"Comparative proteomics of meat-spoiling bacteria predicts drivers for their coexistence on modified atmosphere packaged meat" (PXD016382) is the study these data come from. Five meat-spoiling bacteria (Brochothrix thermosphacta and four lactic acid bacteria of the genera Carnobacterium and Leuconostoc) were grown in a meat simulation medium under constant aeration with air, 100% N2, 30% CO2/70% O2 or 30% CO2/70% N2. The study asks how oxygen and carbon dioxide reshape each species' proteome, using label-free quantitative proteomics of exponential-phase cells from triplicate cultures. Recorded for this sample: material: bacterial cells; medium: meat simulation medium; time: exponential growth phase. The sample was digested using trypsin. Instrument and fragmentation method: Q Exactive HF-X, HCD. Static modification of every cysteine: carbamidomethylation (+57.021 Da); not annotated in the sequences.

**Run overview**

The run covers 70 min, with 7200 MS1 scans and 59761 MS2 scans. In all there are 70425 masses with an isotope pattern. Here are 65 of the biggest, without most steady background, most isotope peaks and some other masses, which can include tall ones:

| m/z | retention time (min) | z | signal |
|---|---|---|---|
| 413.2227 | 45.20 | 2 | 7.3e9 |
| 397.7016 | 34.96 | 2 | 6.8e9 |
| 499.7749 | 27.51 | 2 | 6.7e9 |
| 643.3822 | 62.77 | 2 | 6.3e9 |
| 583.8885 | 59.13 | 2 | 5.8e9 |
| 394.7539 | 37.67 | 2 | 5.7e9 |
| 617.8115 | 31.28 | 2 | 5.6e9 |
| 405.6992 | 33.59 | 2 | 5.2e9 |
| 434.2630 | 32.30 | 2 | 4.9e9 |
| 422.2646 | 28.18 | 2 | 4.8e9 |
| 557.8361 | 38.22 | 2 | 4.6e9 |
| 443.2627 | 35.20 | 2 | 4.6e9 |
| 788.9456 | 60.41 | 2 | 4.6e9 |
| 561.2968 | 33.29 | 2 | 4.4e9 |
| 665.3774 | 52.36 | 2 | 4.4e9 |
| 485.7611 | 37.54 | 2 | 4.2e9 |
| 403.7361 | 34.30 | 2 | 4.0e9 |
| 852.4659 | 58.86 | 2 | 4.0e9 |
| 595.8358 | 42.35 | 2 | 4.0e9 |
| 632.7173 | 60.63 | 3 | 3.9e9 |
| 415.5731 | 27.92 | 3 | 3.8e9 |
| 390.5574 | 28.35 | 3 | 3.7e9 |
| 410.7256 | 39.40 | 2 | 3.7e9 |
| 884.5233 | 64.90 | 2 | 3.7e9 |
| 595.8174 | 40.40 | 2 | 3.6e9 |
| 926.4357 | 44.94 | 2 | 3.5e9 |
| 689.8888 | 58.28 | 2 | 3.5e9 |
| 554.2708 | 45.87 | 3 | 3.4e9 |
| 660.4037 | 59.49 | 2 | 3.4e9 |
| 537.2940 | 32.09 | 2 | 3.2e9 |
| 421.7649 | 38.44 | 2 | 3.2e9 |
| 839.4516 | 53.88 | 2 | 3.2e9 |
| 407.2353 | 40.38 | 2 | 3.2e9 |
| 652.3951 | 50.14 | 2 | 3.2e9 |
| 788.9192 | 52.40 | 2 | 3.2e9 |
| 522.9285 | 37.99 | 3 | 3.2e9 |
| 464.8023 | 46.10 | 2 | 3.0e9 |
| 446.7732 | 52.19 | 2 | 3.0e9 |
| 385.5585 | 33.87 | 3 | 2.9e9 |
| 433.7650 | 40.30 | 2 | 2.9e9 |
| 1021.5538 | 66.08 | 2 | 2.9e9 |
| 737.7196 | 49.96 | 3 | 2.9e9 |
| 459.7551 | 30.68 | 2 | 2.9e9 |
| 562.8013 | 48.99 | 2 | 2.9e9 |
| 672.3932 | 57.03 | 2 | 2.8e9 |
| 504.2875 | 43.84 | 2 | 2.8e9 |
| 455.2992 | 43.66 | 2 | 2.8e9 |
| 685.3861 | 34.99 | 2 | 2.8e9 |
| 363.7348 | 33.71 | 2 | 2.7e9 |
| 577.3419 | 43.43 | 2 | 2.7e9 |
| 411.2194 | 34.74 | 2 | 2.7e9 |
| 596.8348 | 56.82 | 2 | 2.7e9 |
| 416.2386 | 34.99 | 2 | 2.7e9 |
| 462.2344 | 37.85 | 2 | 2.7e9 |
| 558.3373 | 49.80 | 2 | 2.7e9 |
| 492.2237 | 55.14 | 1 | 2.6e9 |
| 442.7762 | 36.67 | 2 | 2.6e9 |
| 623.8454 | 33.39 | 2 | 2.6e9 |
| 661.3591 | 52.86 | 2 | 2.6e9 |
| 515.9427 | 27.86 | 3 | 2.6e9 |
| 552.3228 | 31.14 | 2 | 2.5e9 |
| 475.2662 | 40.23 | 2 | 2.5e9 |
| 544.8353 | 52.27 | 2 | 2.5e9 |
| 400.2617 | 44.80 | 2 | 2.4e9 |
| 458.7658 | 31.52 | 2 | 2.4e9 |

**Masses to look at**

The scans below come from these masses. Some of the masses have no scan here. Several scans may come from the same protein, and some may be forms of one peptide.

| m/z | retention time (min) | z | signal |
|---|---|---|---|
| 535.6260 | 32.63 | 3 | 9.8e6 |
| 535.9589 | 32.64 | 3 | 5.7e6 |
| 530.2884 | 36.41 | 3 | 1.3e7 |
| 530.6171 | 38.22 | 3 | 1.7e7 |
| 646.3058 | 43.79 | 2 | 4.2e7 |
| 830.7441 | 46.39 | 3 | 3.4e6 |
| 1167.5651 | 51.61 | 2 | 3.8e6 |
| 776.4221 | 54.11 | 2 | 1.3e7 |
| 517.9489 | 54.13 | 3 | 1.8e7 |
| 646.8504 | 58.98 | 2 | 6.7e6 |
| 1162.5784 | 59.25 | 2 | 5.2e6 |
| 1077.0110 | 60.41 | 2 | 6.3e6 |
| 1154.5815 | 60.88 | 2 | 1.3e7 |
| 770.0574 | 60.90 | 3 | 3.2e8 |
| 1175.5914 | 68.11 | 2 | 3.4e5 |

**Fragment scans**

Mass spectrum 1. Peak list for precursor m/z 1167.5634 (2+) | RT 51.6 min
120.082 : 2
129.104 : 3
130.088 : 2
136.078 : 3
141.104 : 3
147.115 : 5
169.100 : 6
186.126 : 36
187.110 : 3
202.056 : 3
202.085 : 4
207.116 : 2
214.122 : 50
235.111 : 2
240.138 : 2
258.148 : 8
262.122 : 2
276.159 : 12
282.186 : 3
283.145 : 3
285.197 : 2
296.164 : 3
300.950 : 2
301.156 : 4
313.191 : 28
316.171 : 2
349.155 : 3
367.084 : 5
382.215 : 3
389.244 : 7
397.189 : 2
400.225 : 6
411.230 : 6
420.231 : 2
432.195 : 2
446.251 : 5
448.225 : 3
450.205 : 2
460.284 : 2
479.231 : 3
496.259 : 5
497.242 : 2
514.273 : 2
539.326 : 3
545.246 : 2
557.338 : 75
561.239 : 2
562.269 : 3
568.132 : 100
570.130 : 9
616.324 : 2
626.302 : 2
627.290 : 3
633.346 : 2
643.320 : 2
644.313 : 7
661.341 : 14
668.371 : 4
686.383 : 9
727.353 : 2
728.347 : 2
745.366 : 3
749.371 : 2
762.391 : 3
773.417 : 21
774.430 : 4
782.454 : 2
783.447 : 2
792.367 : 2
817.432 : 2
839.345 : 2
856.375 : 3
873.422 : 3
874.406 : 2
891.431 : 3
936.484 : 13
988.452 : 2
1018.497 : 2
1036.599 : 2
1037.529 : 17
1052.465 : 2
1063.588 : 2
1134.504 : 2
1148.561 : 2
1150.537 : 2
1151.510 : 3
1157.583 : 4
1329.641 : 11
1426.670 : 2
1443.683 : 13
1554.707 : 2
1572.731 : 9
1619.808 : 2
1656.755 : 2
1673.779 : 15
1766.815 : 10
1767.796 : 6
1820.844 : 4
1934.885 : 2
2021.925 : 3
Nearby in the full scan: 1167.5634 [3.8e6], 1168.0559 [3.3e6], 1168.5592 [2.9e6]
Explained peaks: y1+ +K = 147.12 | y2+ +E = 276.16 | y3+ +I = 389.24 | y4+ +A = 460.28 | y5+ +P = 557.34 | y6+ +E = 686.38 | y7+ +S = 773.42 | y8+ +Y = 936.48 | y9+ +T = 1037.53 | y11+ +YE = 1329.64 | y12+ +N = 1443.68 | y13+ +E = 1572.73 | y14+ +T = 1673.78 | y15+ +F = 1820.84 | y16+ +N = 1934.89 | y17+ +S = 2021.93 | b2+ +NV = 214.12 | b3+ +V = 313.19 | b4+ +S = 400.23 | b5+ +N = 514.27 | b6+ +F = 661.34 | b7+ +T = 762.39 | b8+ +E = 891.43 | y1-H2O+ = 129.10 | y1-NH3+ = 130.09 | y2-H2O+ = 258.15 | y5-H2O+ = 539.33 | y6-H2O+ = 668.37 | y10-H2O+ = 1148.56 | y12-NH3+ = 1426.67 | y13-H2O+ = 1554.71 | y14-NH3+ = 1656.76 | b3-NH3+ = 296.16 | b4-H2O+ = 382.22 | b5-H2O+ = 496.26 | b5-NH3+ = 497.24 | b6-NH3+ = 644.31 | b7-NH3+ = 745.37 | b8-H2O+ = 873.42 | b8-NH3+ = 874.41 | b9-NH3+ = 988.45 | b10-H2O+ = 1150.54 | b10-NH3+ = 1151.51 | a2+ = 186.13 | a3+ = 285.20 | a6+ = 633.35 | internal PA-CO = 141.10 | internal PA = 169.10 | internal VS = 187.11 | internal SN = 202.09 | internal NF = 262.12 | internal PAI = 282.19 | internal VSN-H2O = 283.15 | internal VSN = 301.16 | internal SNF = 349.16 | internal EPAI = 411.23 | internal VSNF = 448.23 | internal SNFT = 450.21 | Imm-F = 120.08 | Imm-Y = 136.08
Putative peptide: NVVSNFTENYETYSEPAIEK - 99%
From: DUF262 domain-containing protein (CNY62_09885, A0A291KHV5)

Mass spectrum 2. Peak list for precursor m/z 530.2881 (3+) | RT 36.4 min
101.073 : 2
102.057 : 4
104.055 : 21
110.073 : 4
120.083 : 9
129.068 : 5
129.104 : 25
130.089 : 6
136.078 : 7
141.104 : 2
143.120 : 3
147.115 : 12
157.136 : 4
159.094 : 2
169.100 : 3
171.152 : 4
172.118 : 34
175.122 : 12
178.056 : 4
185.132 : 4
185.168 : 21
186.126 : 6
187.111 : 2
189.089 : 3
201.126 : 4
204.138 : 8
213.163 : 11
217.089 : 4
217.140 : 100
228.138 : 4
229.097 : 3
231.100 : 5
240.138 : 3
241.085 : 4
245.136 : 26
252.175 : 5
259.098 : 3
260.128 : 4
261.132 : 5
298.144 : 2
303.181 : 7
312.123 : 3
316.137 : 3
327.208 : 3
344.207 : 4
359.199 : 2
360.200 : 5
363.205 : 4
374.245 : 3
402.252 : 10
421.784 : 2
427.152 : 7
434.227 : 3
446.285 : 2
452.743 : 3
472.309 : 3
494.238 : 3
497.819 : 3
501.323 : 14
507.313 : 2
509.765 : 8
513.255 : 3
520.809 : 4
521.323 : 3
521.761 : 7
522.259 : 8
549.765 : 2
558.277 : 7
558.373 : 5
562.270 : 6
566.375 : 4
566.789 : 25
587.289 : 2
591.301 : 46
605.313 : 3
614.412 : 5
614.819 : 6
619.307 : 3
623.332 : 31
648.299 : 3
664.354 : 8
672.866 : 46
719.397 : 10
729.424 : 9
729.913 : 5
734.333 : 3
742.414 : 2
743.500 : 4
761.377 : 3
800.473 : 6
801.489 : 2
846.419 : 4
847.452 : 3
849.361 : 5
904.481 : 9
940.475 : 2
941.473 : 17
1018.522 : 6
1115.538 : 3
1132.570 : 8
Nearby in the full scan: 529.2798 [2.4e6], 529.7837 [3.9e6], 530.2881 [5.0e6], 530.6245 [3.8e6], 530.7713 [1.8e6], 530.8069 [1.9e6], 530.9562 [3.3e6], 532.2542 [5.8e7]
Explained peaks: y1+ +R = 175.12 | y3+ +ST = 363.21 | y5+ +PM = 591.30 | y6+ +K = 719.40 | y6++ = 360.20 | y7+ +Q = 847.45 | y8+ +G = 904.48 | y8++ = 452.74 | y9+ +N = 1018.52 | y9++ = 509.77 | y10+ +N = 1132.57 | y10++ = 566.79 | y11++ +L = 623.33 | y12++ +V = 672.87 | b2+ +MI = 245.14 | b3+ +V = 344.21 | y10-NH3+ = 1115.54 | y10-NH3++ = 558.28 | y11-NH3++ = 614.82 | y12-NH3++ = 664.35 | b11-NH3++ = 605.31 | a2+ = 217.14 | internal IV-CO = 185.17 | internal ST = 189.09 | internal IV = 213.16 | internal LN = 228.14 | internal NN = 229.10 | internal PMS = 316.14 | internal VLN = 327.21 | Imm-Q = 101.07 | Imm-M = 104.06
Putative peptide: MIVLNNGQKPMSTR - 99%
From: DUF262 domain-containing protein (CNY62_09885, A0A291KHV5)

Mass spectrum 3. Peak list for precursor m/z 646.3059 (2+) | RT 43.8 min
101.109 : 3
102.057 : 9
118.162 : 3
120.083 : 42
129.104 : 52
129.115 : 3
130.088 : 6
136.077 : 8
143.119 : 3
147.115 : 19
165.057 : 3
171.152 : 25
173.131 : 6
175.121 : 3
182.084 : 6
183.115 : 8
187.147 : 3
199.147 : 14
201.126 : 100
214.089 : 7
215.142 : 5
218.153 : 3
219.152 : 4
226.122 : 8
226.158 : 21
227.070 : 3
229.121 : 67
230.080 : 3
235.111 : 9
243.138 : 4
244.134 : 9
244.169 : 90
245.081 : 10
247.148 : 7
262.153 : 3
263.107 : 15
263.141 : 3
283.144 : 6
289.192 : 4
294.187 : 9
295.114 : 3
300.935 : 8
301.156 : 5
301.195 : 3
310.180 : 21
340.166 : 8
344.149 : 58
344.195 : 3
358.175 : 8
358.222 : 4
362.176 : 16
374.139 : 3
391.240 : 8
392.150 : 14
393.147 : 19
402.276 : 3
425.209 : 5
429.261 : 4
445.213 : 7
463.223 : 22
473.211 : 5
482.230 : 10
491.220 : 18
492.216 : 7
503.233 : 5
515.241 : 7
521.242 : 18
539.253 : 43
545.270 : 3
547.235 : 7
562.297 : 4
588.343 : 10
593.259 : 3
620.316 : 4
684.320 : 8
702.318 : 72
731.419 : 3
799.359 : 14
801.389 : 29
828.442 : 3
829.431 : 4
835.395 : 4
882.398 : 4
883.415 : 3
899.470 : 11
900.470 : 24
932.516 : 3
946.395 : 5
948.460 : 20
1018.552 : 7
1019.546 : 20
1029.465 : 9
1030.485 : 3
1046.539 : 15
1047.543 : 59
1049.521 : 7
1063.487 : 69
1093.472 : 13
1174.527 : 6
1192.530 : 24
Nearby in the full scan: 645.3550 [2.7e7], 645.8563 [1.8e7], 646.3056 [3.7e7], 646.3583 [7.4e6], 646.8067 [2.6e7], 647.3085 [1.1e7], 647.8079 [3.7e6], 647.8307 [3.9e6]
Explained peaks: y1+ +Y = 182.08 | y2+ +K = 310.18 | y3+ +D = 425.21 | y4+ +G = 482.23 | y5+ +G = 539.25 | y6+ +Y = 702.32 | y7+ +V = 801.39 | y8+ +F = 948.46 | y9+ +D = 1063.49 | y10+ +E = 1192.53 | b2+ +VE = 229.12 | b3+ +D = 344.15 | b4+ +F = 491.22 | y5-H2O+ = 521.24 | y10-H2O+ = 1174.53 | b4-H2O+ = 473.21 | a2+ = 201.13 | a4+ = 463.22 | internal FV-CO = 219.15 | internal ED-H2O = 227.07 | internal GGD = 230.08 | internal DF-CO = 235.11 | internal DK = 244.13 | internal ED = 245.08 | internal FV = 247.15 | internal DF = 263.11 | internal VY = 263.14 | internal GDK = 301.16 | internal GGDK = 358.18 | internal DFV = 362.18 | internal EDF-H2O = 374.14 | internal EDF = 392.15 | internal YGGD = 393.15 | Imm-K = 101.11 | Imm-E = 102.06 | Imm-F = 120.08 | Imm-Y = 136.08
Putative peptide: VEDFVYGGDKY - 99%
From: DUF262 domain-containing protein (CNY62_09885, A0A291KHV5)

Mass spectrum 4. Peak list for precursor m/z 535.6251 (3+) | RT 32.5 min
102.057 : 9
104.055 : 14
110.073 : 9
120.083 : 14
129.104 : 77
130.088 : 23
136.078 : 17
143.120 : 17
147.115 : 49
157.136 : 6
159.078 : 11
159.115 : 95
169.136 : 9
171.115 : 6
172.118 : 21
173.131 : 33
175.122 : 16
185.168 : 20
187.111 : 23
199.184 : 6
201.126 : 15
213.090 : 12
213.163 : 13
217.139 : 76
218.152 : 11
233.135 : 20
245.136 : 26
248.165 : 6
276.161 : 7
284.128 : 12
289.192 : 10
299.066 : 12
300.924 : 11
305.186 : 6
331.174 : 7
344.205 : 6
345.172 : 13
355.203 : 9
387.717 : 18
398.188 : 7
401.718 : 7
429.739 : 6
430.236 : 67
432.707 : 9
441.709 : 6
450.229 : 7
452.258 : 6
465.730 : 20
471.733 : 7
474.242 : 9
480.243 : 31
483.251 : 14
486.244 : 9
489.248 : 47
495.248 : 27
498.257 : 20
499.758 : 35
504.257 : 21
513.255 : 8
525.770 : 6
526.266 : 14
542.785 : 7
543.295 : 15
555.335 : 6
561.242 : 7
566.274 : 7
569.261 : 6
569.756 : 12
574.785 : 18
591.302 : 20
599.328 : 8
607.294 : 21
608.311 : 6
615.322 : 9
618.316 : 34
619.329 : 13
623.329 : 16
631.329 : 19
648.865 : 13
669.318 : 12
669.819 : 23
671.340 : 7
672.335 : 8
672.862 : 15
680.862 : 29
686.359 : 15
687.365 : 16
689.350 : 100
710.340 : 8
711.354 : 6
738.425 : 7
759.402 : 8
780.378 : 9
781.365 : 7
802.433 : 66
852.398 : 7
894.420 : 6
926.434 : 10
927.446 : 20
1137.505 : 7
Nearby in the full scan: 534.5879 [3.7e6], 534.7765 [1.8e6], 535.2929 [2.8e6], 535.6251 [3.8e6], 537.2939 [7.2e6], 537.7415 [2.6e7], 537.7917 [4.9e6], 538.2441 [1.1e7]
Explained peaks: y1+ +K = 147.12 | y2+ +E = 276.16 | y4+ +PG = 430.24 | y6+ +ST = 618.32 | y7+ +A = 689.35 | y8+ +I = 802.43 | b6++ = 345.17 | b7++ +I = 401.72 | y1-H2O+ = 129.10 | y1-NH3+ = 130.09 | y7-H2O+ = 671.34 | y7-NH3+ = 672.34 | b7-CH4SO+ = 738.43 | internal PGE = 284.13 | Imm-E = 102.06 | Imm-M = 104.06
Putative peptide: LKGNM(ox)EIIASTPGEK via the M+1 peak - 85%
From: Mannose-6-phosphate isomerase (manA, A0A1D2LZA3)

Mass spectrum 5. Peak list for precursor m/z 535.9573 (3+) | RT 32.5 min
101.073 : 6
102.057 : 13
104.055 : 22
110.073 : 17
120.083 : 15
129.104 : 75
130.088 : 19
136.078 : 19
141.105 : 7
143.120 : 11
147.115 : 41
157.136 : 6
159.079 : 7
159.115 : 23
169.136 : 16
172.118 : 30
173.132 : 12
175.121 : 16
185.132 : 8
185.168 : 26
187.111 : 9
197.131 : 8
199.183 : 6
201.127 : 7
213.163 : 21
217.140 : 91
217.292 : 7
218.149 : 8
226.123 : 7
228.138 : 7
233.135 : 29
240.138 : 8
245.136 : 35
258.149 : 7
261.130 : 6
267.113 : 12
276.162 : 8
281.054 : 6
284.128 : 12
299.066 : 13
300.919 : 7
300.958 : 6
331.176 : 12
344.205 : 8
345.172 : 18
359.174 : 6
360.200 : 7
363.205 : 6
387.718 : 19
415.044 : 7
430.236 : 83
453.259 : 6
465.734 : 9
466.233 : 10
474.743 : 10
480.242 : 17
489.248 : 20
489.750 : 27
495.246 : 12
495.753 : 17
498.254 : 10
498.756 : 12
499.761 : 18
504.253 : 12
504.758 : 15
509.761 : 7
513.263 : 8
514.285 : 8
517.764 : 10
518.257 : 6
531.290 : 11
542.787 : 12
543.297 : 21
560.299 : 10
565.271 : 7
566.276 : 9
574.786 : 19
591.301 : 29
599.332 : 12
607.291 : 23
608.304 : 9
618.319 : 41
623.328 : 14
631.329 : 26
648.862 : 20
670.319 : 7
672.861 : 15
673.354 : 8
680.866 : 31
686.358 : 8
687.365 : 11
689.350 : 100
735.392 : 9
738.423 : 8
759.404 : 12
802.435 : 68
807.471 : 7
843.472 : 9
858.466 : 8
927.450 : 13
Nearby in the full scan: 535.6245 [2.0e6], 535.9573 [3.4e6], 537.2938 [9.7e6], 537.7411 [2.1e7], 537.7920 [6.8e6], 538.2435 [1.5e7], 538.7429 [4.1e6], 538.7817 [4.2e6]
Explained peaks: y1+ +R = 175.12 | y3+ +ST = 363.21 | y5+ +PM(ox) = 607.29 | y6+ +K = 735.39 | y9++ +NGQ = 517.76 | y10++ +N = 574.79 | y11++ +L = 631.33 | y12++ +V = 680.87 | b2+ +MI = 245.14 | b3+ +V = 344.21 | y5-CH4SO+ = 543.30 | y10-CH4SO++ = 542.79 | y10-NH3++ = 566.28 | y11-CH4SO++ = 599.33 | y12-CH4SO++ = 648.86 | a2+ = 217.14 | prec-CH4SO+++ = 514.29 | Imm-Q = 101.07 | Imm-M = 104.06
Putative peptide: MIVLNNGQKPM(ox)STR via the M+1 peak - 95%
From: DUF262 domain-containing protein (CNY62_09885, A0A291KHV5)

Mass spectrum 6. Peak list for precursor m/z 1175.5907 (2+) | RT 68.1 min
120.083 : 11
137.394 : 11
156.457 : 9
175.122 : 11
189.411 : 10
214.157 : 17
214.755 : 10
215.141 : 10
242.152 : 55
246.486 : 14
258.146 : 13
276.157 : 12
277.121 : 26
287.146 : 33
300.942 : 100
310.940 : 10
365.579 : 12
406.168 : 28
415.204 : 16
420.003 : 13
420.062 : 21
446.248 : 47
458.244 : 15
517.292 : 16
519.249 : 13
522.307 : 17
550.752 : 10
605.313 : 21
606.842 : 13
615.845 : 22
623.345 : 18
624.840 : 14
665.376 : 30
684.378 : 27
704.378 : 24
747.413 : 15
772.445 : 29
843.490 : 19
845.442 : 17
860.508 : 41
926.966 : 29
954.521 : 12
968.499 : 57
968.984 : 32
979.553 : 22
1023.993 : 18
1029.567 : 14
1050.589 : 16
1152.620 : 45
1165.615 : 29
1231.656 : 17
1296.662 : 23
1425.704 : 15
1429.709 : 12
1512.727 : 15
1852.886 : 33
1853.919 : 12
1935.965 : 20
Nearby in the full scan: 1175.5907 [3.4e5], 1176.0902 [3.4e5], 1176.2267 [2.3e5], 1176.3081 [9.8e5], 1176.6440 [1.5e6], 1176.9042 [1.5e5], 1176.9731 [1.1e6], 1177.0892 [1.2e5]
Explained peaks: y1+ +R = 175.12 | y4+ +GPE = 458.24 | y5+ +F = 605.31 | y6+ +V = 704.38 | y8+ +HI = 954.52 | y10+ +PT = 1152.62 | y12+ +YN = 1429.71 | y16+ = 1935.97 | y16++ = 968.50 | b2+ +(ac)-MI = 287.15 | b3+ +Q = 415.20 | b17++ = 1023.99 | y11-H2O++ = 624.84 | Imm-F = 120.08
Putative peptide: (ac)-MIQPFDFYNPTHIVFGPER - 99%
From: NADH-dependent alcohol dehydrogenase (CNY62_00410, A0A1D2LK50)

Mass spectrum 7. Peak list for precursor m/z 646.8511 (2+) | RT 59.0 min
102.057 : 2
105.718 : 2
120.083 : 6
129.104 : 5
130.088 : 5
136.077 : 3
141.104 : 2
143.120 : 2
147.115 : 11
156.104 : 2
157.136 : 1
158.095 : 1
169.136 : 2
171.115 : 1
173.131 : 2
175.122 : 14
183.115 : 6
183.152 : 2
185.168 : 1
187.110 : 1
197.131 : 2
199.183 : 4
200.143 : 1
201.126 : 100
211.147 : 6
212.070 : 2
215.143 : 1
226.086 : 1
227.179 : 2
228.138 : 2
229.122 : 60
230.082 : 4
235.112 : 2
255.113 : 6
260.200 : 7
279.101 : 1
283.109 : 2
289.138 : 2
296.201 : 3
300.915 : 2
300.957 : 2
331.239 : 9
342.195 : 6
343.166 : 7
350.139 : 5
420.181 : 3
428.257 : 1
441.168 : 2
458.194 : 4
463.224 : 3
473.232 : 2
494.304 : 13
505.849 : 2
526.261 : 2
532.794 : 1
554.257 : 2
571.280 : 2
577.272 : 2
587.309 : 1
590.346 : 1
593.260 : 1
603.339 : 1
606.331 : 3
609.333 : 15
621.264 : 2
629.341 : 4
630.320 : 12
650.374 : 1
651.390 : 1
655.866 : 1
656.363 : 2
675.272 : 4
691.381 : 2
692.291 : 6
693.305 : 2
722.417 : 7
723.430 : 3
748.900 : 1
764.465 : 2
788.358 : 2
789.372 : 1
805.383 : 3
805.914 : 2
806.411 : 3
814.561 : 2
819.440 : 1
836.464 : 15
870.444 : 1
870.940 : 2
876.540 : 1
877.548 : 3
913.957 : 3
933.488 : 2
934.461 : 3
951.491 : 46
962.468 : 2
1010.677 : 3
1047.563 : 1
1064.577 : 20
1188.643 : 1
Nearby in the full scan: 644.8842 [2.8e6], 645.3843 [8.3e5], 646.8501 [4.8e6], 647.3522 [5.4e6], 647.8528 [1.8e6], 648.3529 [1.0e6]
Explained peaks: y1+ +K = 147.12 | y2+ +L = 260.20 | y3+ +A = 331.24 | y4+ +Y = 494.30 | y5+ +D = 609.33 | y6+ +I = 722.42 | y7+ +N = 836.46 | y8+ +D = 951.49 | y9+ +I = 1064.58 | y9++ = 532.79 | b2+ +DL = 229.12 | b5+ +IDN = 571.28 | b8+ +IDY = 962.47 | y1-H2O+ = 129.10 | y1-NH3+ = 130.09 | y7-NH3+ = 819.44 | y8-H2O+ = 933.49 | y8-NH3+ = 934.46 | b5-NH3+ = 554.26 | a2+ = 201.13 | internal LI-CO = 199.18 | internal NI-CO = 200.14 | internal LI = 227.18 | internal NI = 228.14 | internal DN = 230.08 | internal YA = 235.11 | internal DY = 279.10 | internal IDN = 343.17 | internal DYA = 350.14 | internal DNID = 458.19 | internal IDYA = 463.22 | Imm-Y = 136.08
Putative peptide: DLIDNIDYALK - 99%
From: DUF262 domain-containing protein (CNY62_09885, A0A291KHV5)

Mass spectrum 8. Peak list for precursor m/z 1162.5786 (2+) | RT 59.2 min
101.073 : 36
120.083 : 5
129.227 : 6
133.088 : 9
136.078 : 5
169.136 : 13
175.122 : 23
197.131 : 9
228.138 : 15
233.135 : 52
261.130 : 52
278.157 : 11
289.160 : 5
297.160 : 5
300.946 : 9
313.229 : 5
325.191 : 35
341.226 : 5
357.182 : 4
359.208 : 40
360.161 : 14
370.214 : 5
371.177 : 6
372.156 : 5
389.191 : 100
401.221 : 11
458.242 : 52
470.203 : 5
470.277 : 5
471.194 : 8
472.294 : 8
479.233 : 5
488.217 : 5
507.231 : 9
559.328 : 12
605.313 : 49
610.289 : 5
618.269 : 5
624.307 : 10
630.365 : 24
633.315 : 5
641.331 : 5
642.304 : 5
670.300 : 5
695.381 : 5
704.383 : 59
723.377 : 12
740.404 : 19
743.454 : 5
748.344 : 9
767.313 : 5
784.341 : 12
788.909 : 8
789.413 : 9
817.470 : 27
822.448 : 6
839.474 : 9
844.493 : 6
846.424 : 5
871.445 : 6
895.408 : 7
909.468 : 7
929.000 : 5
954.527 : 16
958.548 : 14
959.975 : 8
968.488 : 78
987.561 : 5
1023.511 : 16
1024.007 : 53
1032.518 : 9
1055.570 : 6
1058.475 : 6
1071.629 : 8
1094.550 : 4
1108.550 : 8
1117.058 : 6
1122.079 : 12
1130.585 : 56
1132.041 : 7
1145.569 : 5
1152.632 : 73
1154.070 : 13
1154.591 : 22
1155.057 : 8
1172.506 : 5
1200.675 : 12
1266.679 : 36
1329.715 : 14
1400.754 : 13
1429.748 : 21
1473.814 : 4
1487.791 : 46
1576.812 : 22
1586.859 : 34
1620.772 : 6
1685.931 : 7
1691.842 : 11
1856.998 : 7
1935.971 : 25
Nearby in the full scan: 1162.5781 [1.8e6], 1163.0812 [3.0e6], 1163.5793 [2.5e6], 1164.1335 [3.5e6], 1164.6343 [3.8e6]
Compared with scan 6, the neutral mass is about 26.02 Da lighter. Recurring here: scan 6's y1+, y4+, y5+, y6+, y8+, y10+, y16+ and y16++.
Explained peaks: y1+ +R = 175.12 | y3+ +PE = 401.22 | y4+ +G = 458.24 | y5+ +F = 605.31 | y6+ +V = 704.38 | y7+ +I = 817.47 | y8+ +H = 954.53 | y9+ +T = 1055.57 | y10+ +P = 1152.63 | y11+ +N = 1266.68 | y12+ +Y = 1429.75 | y13+ +F = 1576.81 | y13++ = 788.91 | y14+ +D = 1691.84 | y14++ = 846.42 | y16+ +PF = 1935.97 | y16++ = 968.49 | y17++ +Q = 1032.52 | b2+ +M(ox)I = 261.13 | b3+ +Q = 389.19 | b5+ +PF = 633.32 | b6+ +D = 748.34 | b7+ +F = 895.41 | b8+ +Y = 1058.48 | b13+ = 1620.77 | y16-NH3++ = 959.98 | y17-H2O++ = 1023.51 | y17-NH3++ = 1024.01 | b2-CH4SO+ = 197.13 | b3-CH4SO+ = 325.19 | b3-H2O+ = 371.18 | a2+ = 233.14 | prec-CH4SO++ = 1130.59 | prec-NH3++ = 1154.07 | internal PFD = 360.16 | internal QPFD = 488.22 | internal PFDF = 507.23 | internal PFDFY = 670.30 | internal PFDFYN = 784.34 | Imm-Q = 101.07 | Imm-F = 120.08 | Imm-Y = 136.08 | y13++ isotope = 789.41
Putative peptide: M(ox)IQPFDFYNPTHIVFGPER - 99%
From: NADH-dependent alcohol dehydrogenase (CNY62_00410, A0A1D2LK50)

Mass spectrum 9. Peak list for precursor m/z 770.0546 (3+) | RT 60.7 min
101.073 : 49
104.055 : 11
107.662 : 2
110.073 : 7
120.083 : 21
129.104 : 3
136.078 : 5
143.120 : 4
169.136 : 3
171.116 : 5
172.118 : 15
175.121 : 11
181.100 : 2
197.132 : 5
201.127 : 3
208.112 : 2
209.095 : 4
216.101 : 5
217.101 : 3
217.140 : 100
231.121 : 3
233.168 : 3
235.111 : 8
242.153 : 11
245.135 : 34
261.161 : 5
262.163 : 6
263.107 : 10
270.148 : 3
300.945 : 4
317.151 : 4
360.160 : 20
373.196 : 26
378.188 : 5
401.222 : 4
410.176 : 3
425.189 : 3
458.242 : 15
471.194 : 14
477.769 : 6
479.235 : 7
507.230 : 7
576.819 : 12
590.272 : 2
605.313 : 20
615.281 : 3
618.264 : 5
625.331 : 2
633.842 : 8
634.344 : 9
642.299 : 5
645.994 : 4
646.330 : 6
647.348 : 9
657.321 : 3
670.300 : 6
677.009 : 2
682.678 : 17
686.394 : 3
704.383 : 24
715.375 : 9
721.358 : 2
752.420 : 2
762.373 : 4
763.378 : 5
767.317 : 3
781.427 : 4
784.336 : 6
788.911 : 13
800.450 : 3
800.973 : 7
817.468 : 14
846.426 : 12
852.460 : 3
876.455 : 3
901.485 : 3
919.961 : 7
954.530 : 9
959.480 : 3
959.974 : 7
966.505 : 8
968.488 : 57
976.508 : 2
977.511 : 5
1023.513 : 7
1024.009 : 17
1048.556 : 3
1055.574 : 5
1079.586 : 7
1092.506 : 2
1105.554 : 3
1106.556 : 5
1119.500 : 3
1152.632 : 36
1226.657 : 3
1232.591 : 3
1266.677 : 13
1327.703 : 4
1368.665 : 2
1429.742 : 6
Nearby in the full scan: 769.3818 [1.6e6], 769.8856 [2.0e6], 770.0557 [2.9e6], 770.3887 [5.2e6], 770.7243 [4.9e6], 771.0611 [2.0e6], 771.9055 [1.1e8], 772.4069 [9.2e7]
Relative to scan 8, the neutral mass is about 16.00 Da lighter. The peaks in common include that scan's y8+, y9+, y10+, y11+, y12+, y13++, y14++ and y16++. Shifted by that mass: that scan's b2+ to 245.14, b3+ to 373.20.
Explained peaks: y1+ +R = 175.12 | y3+ +PE = 401.22 | y4+ +G = 458.24 | y5+ +F = 605.31 | y6+ +V = 704.38 | y7+ +I = 817.47 | y8+ +H = 954.53 | y8++ = 477.77 | y9+ +T = 1055.57 | y10+ +P = 1152.63 | y10++ = 576.82 | y11+ +N = 1266.68 | y11++ = 633.84 | y12+ +Y = 1429.74 | y12++ = 715.38 | y13++ +F = 788.91 | y14++ +D = 846.43 | y15++ +F = 919.96 | y16++ +P = 968.49 | y16+++ = 645.99 | b2+ +MI = 245.14 | b3+ +Q = 373.20 | y11-NH3++ = 625.33 | y16-H2O++ = 959.48 | y16-NH3++ = 959.97 | y17-H2O++ = 1023.51 | y17-NH3++ = 1024.01 | a2+ = 217.14 | internal FD-CO = 235.11 | internal IQ = 242.15 | internal FD = 263.11 | internal PFD = 360.16 | internal FDF = 410.18 | internal FYN = 425.19 | internal PFDF = 507.23 | internal PFDFY = 670.30 | internal PFDFYN = 784.34 | Imm-Q = 101.07 | Imm-M = 104.06 | Imm-H = 110.07 | Imm-F = 120.08 | Imm-Y = 136.08 | y11++ isotope = 634.34 | y16+++ isotope = 646.33
Putative peptide: MIQPFDFYNPTHIVFGPER - 99%
From: NADH-dependent alcohol dehydrogenase (CNY62_00410, A0A1D2LK50)
Likely also present: VMFLFTNPTDVVR [z=2] - b2+ = 231.12 | b3+ = 378.19 | y6+ = 686.39 | y8+ = 901.49 | y9+ = 1048.56

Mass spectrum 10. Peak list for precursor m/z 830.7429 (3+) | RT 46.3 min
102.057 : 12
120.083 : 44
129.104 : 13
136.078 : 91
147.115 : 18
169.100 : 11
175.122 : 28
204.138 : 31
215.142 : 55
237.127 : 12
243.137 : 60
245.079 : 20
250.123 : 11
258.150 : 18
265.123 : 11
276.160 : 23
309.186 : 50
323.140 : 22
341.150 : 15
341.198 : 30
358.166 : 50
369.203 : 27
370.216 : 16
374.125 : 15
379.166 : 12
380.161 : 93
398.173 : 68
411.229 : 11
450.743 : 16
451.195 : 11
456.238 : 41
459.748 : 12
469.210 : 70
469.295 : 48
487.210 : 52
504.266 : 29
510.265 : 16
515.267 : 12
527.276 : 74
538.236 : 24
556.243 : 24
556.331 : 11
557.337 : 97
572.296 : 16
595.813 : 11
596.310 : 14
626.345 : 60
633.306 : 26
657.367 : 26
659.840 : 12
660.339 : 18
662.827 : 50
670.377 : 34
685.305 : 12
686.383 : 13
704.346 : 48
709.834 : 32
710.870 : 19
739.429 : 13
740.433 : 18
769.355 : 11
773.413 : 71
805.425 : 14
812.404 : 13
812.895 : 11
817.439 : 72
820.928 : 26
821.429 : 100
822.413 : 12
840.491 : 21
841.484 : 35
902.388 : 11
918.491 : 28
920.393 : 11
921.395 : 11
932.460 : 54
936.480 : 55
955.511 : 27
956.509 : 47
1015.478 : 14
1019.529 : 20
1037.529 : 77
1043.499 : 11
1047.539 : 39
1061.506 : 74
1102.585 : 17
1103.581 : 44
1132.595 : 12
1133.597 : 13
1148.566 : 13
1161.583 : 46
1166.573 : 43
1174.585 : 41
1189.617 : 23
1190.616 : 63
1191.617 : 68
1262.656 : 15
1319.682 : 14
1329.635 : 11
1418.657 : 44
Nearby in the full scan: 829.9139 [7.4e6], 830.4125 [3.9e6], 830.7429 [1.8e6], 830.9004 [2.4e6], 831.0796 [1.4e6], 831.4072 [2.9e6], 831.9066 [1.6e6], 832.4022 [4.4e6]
Against scan 1, the neutral mass is about 156.09 Da heavier. The peaks in common include that scan's y1+, y2+, y5+, y6+, y7+, y8+, y9+ and y11+. Shifted by that mass: scan 1's b3+ to 469.30 (b4+ here), b4+ to 556.33 (b5+ here), b5+ to 670.38 (b6+ here), b6+ to 817.44 (b7+ here), b7+ to 918.49 (b8+ here).
Explained peaks: y1+ +K = 147.12 | y2+ +E = 276.16 | y5+ +PAI = 557.34 | y6+ +E = 686.38 | y7+ +S = 773.41 | y8+ +Y = 936.48 | y9+ +T = 1037.53 | y10+ +E = 1166.57 | y11+ +Y = 1329.64 | b4+ = 469.30 | b5+ +S = 556.33 | b6+ +N = 670.38 | b7+ +F = 817.44 | b8+ +T = 918.49 | b8++ = 459.75 | b9+ +E = 1047.54 | b10+ +N = 1161.58 | b11++ +Y = 662.83 | y1-H2O+ = 129.10 | y2-H2O+ = 258.15 | y9-H2O+ = 1019.53 | y9-H2O++ = 510.27 | y10-H2O+ = 1148.57 | b8-H2O++ = 450.74 | b9-H2O++ = 515.27 | b10-H2O++ = 572.30 | b13-NH3++ = 769.36 | internal EPAI = 411.23 | Imm-E = 102.06 | Imm-F = 120.08 | Imm-Y = 136.08
Putative peptide: RNVVSNFTENYETYSEPAIEK - 99%
From: DUF262 domain-containing protein (CNY62_09885, A0A291KHV5)
Likely also present: IEDELEDLAEYHGK [z=2] - y2+ = 204.14 | b2+ = 243.14 | y3+ = 341.20 | b3+ = 358.17 | b4+ = 487.21 | y4+ = 504.27 | y5+ = 633.31 | y6+ = 704.35 | y8+ = 932.46 | y9+ = 1061.51 | y10+ = 1174.59 | y12+ = 1418.66

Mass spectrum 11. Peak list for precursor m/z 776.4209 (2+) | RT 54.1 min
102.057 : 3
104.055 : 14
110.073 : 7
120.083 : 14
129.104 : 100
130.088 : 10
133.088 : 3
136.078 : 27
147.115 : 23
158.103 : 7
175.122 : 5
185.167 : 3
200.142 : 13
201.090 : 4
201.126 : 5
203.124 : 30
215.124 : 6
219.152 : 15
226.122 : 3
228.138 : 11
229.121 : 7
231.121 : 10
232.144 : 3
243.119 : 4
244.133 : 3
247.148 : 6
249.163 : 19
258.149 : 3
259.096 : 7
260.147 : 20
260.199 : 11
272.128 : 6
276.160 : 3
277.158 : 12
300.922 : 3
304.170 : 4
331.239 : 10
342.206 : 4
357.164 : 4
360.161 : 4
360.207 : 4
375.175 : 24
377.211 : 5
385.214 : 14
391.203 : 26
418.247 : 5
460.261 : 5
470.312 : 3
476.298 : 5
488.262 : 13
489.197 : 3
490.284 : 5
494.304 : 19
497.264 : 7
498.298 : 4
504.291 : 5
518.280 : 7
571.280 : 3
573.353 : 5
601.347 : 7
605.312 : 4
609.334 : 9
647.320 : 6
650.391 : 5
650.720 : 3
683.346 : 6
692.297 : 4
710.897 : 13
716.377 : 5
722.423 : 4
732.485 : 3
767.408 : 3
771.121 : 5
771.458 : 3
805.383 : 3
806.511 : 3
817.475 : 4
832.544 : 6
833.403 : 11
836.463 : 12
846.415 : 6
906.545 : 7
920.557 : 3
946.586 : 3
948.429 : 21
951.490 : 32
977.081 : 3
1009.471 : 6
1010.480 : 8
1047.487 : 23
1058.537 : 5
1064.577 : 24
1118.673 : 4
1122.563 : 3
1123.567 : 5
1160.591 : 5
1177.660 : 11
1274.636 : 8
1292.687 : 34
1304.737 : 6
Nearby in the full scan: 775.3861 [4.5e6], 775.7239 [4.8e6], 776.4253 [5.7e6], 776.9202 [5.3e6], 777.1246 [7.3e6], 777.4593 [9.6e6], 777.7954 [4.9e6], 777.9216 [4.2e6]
Against scan 7, the neutral mass is about 259.14 Da heavier. Recurring here: that scan's y2+, y3+, y4+, y5+, y6+, y7+, y8+ and y9+. Shifted by that mass: scan 7's b2+ to 488.26 (b4+ here).
Explained peaks: y1+ +K = 147.12 | y2+ +L = 260.20 | y3+ +A = 331.24 | y4+ +Y = 494.30 | y5+ +D = 609.33 | y6+ +I = 722.42 | y7+ +N = 836.46 | y8+ +D = 951.49 | y9+ +I = 1064.58 | y10+ +L = 1177.66 | y11+ +D = 1292.69 | y12++ +K = 710.90 | b2+ +MK = 260.15 | b3+ +D = 375.18 | b4+ +L = 488.26 | b5+ +I = 601.35 | b6+ +D = 716.38 | b9+ +NID = 1058.54 | y1-H2O+ = 129.10 | y1-NH3+ = 130.09 | b2-NH3+ = 243.12 | b3-H2O+ = 357.16 | b11-H2O+ = 1274.64 | a5+ = 573.35 | prec-H2O++ = 767.41 | internal DLI = 342.21 | Imm-M = 104.06 | Imm-Y = 136.08
Putative peptide: MKDLIDNIDYALK - 99%
From: DUF262 domain-containing protein (CNY62_09885, A0A291KHV5)
Likely also present: MVEEITNSGQLLYYWHQGR [z=3] - y1+ = 175.12 | b2+ = 231.12 | y2+ = 232.14 | b3+ = 360.16 | y3+ = 360.21 | y4+ = 497.26 | y5+ = 683.35 | y6+ = 846.42 | y8+ = 1122.56

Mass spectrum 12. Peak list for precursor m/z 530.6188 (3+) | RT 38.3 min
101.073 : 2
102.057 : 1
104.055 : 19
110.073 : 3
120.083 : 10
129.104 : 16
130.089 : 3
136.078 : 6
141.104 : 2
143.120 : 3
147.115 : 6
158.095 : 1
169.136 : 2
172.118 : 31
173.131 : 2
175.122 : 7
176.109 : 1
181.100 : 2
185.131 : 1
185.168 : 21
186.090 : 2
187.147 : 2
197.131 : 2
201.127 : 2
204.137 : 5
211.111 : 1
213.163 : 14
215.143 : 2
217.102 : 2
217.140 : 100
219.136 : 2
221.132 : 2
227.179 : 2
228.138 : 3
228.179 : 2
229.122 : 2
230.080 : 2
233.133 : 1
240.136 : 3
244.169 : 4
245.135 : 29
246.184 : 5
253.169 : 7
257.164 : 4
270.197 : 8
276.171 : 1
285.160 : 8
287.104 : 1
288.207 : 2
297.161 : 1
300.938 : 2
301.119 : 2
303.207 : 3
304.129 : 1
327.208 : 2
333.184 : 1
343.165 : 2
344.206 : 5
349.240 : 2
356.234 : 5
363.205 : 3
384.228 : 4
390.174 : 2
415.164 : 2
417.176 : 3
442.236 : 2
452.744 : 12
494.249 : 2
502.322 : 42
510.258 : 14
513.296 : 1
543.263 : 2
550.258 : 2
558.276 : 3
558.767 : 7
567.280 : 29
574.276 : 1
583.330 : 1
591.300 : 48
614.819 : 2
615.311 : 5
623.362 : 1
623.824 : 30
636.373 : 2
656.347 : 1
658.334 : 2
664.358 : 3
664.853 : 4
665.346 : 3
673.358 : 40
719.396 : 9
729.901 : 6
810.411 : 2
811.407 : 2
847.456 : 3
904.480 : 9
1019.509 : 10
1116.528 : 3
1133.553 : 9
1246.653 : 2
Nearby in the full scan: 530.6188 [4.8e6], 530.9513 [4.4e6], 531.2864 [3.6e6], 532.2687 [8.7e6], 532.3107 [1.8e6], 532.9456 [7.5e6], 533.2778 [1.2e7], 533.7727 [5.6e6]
Relative to scan 2, the neutral mass is about 0.99 Da heavier. The peaks in common include scan 2's b3+, y1+, y3+, y5+, y6+, y7+, y8+ and y8++. Shifted by that mass, divided by the ion's charge: scan 2's y9+ to 1019.51, y9++ to 510.26, y10+ to 1133.55, y10++ to 567.28, y11++ to 623.82.
Explained peaks: y1+ +R = 175.12 | y2+ +T = 276.17 | y3+ +S = 363.21 | y4+ +M = 494.25 | y5+ +P = 591.30 | y6+ +K = 719.40 | y7+ +Q = 847.46 | y8+ +G = 904.48 | y8++ = 452.74 | y9+ +N(deam) = 1019.51 | y9++ = 510.26 | y10+ +N = 1133.55 | y10++ = 567.28 | y11++ +L = 623.82 | y12++ +V = 673.36 | y13++ +I = 729.90 | b2+ +MI = 245.14 | b3+ +V = 344.21 | y1-NH3+ = 158.10 | y5-NH3+ = 574.28 | y10-NH3+ = 1116.53 | y10-H2O++ = 558.28 | y10-NH3++ = 558.77 | y11-H2O++ = 614.82 | y11-NH3++ = 615.31 | y12-H2O++ = 664.36 | a2+ = 217.14 | internal IV-CO = 185.17 | internal GQ = 186.09 | internal IV = 213.16 | internal LN = 228.14 | internal NN(deam) = 230.08 | internal QK = 257.16 | internal NN(deam)G = 287.10 | internal N(deam)GQ = 301.12 | internal VLN = 327.21 | internal LNN(deam) = 343.17 | internal NN(deam)GQ = 415.16 | internal VLNN(deam) = 442.24 | Imm-Q = 101.07 | Imm-M = 104.06
Putative peptide: MIVLNN(deam)GQKPMSTR - 99%
From: DUF262 domain-containing protein (CNY62_09885, A0A291KHV5)

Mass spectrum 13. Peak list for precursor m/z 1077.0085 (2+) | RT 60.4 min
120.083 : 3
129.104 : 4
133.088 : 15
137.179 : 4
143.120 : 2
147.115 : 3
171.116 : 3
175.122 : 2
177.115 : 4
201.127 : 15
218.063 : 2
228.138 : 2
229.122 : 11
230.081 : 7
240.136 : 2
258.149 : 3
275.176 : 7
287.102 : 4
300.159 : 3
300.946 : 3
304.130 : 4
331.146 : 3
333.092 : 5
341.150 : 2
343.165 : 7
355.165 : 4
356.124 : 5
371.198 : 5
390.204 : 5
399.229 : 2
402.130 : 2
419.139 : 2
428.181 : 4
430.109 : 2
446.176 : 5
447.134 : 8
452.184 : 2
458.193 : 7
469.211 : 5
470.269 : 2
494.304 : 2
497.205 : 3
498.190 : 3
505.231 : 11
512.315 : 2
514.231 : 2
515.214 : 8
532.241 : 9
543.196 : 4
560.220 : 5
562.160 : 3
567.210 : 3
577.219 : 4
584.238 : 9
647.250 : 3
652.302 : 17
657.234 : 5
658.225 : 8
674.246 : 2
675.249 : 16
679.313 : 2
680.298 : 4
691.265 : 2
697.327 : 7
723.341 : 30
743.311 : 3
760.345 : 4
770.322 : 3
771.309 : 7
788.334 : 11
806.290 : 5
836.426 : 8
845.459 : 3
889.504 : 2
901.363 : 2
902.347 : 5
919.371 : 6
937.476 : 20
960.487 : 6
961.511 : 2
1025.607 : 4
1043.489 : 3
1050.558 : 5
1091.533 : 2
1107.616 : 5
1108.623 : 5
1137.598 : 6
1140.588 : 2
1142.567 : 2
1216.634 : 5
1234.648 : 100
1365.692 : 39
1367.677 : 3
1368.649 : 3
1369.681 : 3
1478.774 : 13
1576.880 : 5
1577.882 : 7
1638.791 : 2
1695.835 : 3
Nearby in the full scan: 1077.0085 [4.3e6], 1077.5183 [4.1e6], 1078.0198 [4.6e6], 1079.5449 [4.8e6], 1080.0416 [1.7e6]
Explained peaks: y1+ +K = 147.12 | y2+ +Q = 275.18 | y3+ +D = 390.20 | y4+ +D = 505.23 | y5+ +F = 652.30 | y6+ +A = 723.34 | y7+ +I = 836.43 | y8+ +T = 937.48 | y9+ +I = 1050.56 | y10+ +S = 1137.60 | y11+ +P = 1234.65 | y12+ +M = 1365.69 | y13+ +I = 1478.77 | y14+ +C = 1638.79 | y15+ +G = 1695.84 | b2+ +DI = 229.12 | b3+ +N = 343.17 | b4+ +D = 458.19 | b5+ +G = 515.21 | b6+ +C = 675.25 | b7+ +I = 788.33 | b8+ +M = 919.37 | y1-H2O+ = 129.10 | y2-NH3+ = 258.15 | y11-H2O+ = 1216.63 | b5-H2O+ = 497.21 | b5-NH3+ = 498.19 | b6-H2O+ = 657.23 | b6-NH3+ = 658.23 | b7-H2O+ = 770.32 | b7-NH3+ = 771.31 | b8-H2O+ = 901.36 | b8-NH3+ = 902.35 | a2+ = 201.13 | a6+ = 647.25 | a7+ = 760.35 | internal GC = 218.06 | internal IN = 228.14 | internal ND = 230.08 | internal NDG = 287.10 | internal GCI = 331.15 | internal DGC = 333.09 | internal PSIT = 399.23 | internal DGCI = 446.18 | internal NDGC = 447.13 | internal PSITI = 512.32 | Imm-F = 120.08
Putative peptide: DINDGCIMPSITIAFDDQK - 90%
From: DUF262 domain-containing protein (CNY62_09885, A0A291KHV5)

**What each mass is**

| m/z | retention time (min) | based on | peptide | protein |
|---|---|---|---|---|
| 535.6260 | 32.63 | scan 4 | LKGNM(ox)EIIASTPGEK via the M+1 peak | manA |
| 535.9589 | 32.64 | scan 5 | MIVLNNGQKPM(ox)STR via the M+1 peak | DUF262 domain-containing protein (A0A291KHV5) |
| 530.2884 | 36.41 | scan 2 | MIVLNNGQKPMSTR | DUF262 domain-containing protein (A0A291KHV5) |
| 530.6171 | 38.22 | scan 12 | MIVLNN(deam)GQKPMSTR | DUF262 domain-containing protein (A0A291KHV5) |
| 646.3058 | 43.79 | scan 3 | VEDFVYGGDKY | DUF262 domain-containing protein (A0A291KHV5) |
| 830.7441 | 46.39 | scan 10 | RNVVSNFTENYETYSEPAIEK | DUF262 domain-containing protein (A0A291KHV5) |
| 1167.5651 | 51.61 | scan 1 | NVVSNFTENYETYSEPAIEK | DUF262 domain-containing protein (A0A291KHV5) |
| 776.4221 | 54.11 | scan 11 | MKDLIDNIDYALK | DUF262 domain-containing protein (A0A291KHV5) |
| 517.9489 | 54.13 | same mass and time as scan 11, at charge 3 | MKDLIDNIDYALK | DUF262 domain-containing protein (A0A291KHV5) |
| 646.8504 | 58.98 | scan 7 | DLIDNIDYALK | DUF262 domain-containing protein (A0A291KHV5) |
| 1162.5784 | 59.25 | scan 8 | M(ox)IQPFDFYNPTHIVFGPER | NADH-dependent alcohol dehydrogenase (A0A1D2LK50) |
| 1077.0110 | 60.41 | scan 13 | DINDGCIMPSITIAFDDQK | DUF262 domain-containing protein (A0A291KHV5) |
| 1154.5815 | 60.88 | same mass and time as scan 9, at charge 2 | MIQPFDFYNPTHIVFGPER | NADH-dependent alcohol dehydrogenase (A0A1D2LK50) |
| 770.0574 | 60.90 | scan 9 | MIQPFDFYNPTHIVFGPER | NADH-dependent alcohol dehydrogenase (A0A1D2LK50) |
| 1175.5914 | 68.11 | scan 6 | (ac)-MIQPFDFYNPTHIVFGPER | NADH-dependent alcohol dehydrogenase (A0A1D2LK50) |

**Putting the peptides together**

- Scans 1, 2, 3, 5, 7, 10, 11, 12 and 13: 7 peptides of DUF262 domain-containing protein (CNY62_09885, A0A291KHV5). These scans cover residues 57-75, 142-155, 294-306 and 320-351 of its 351 residues.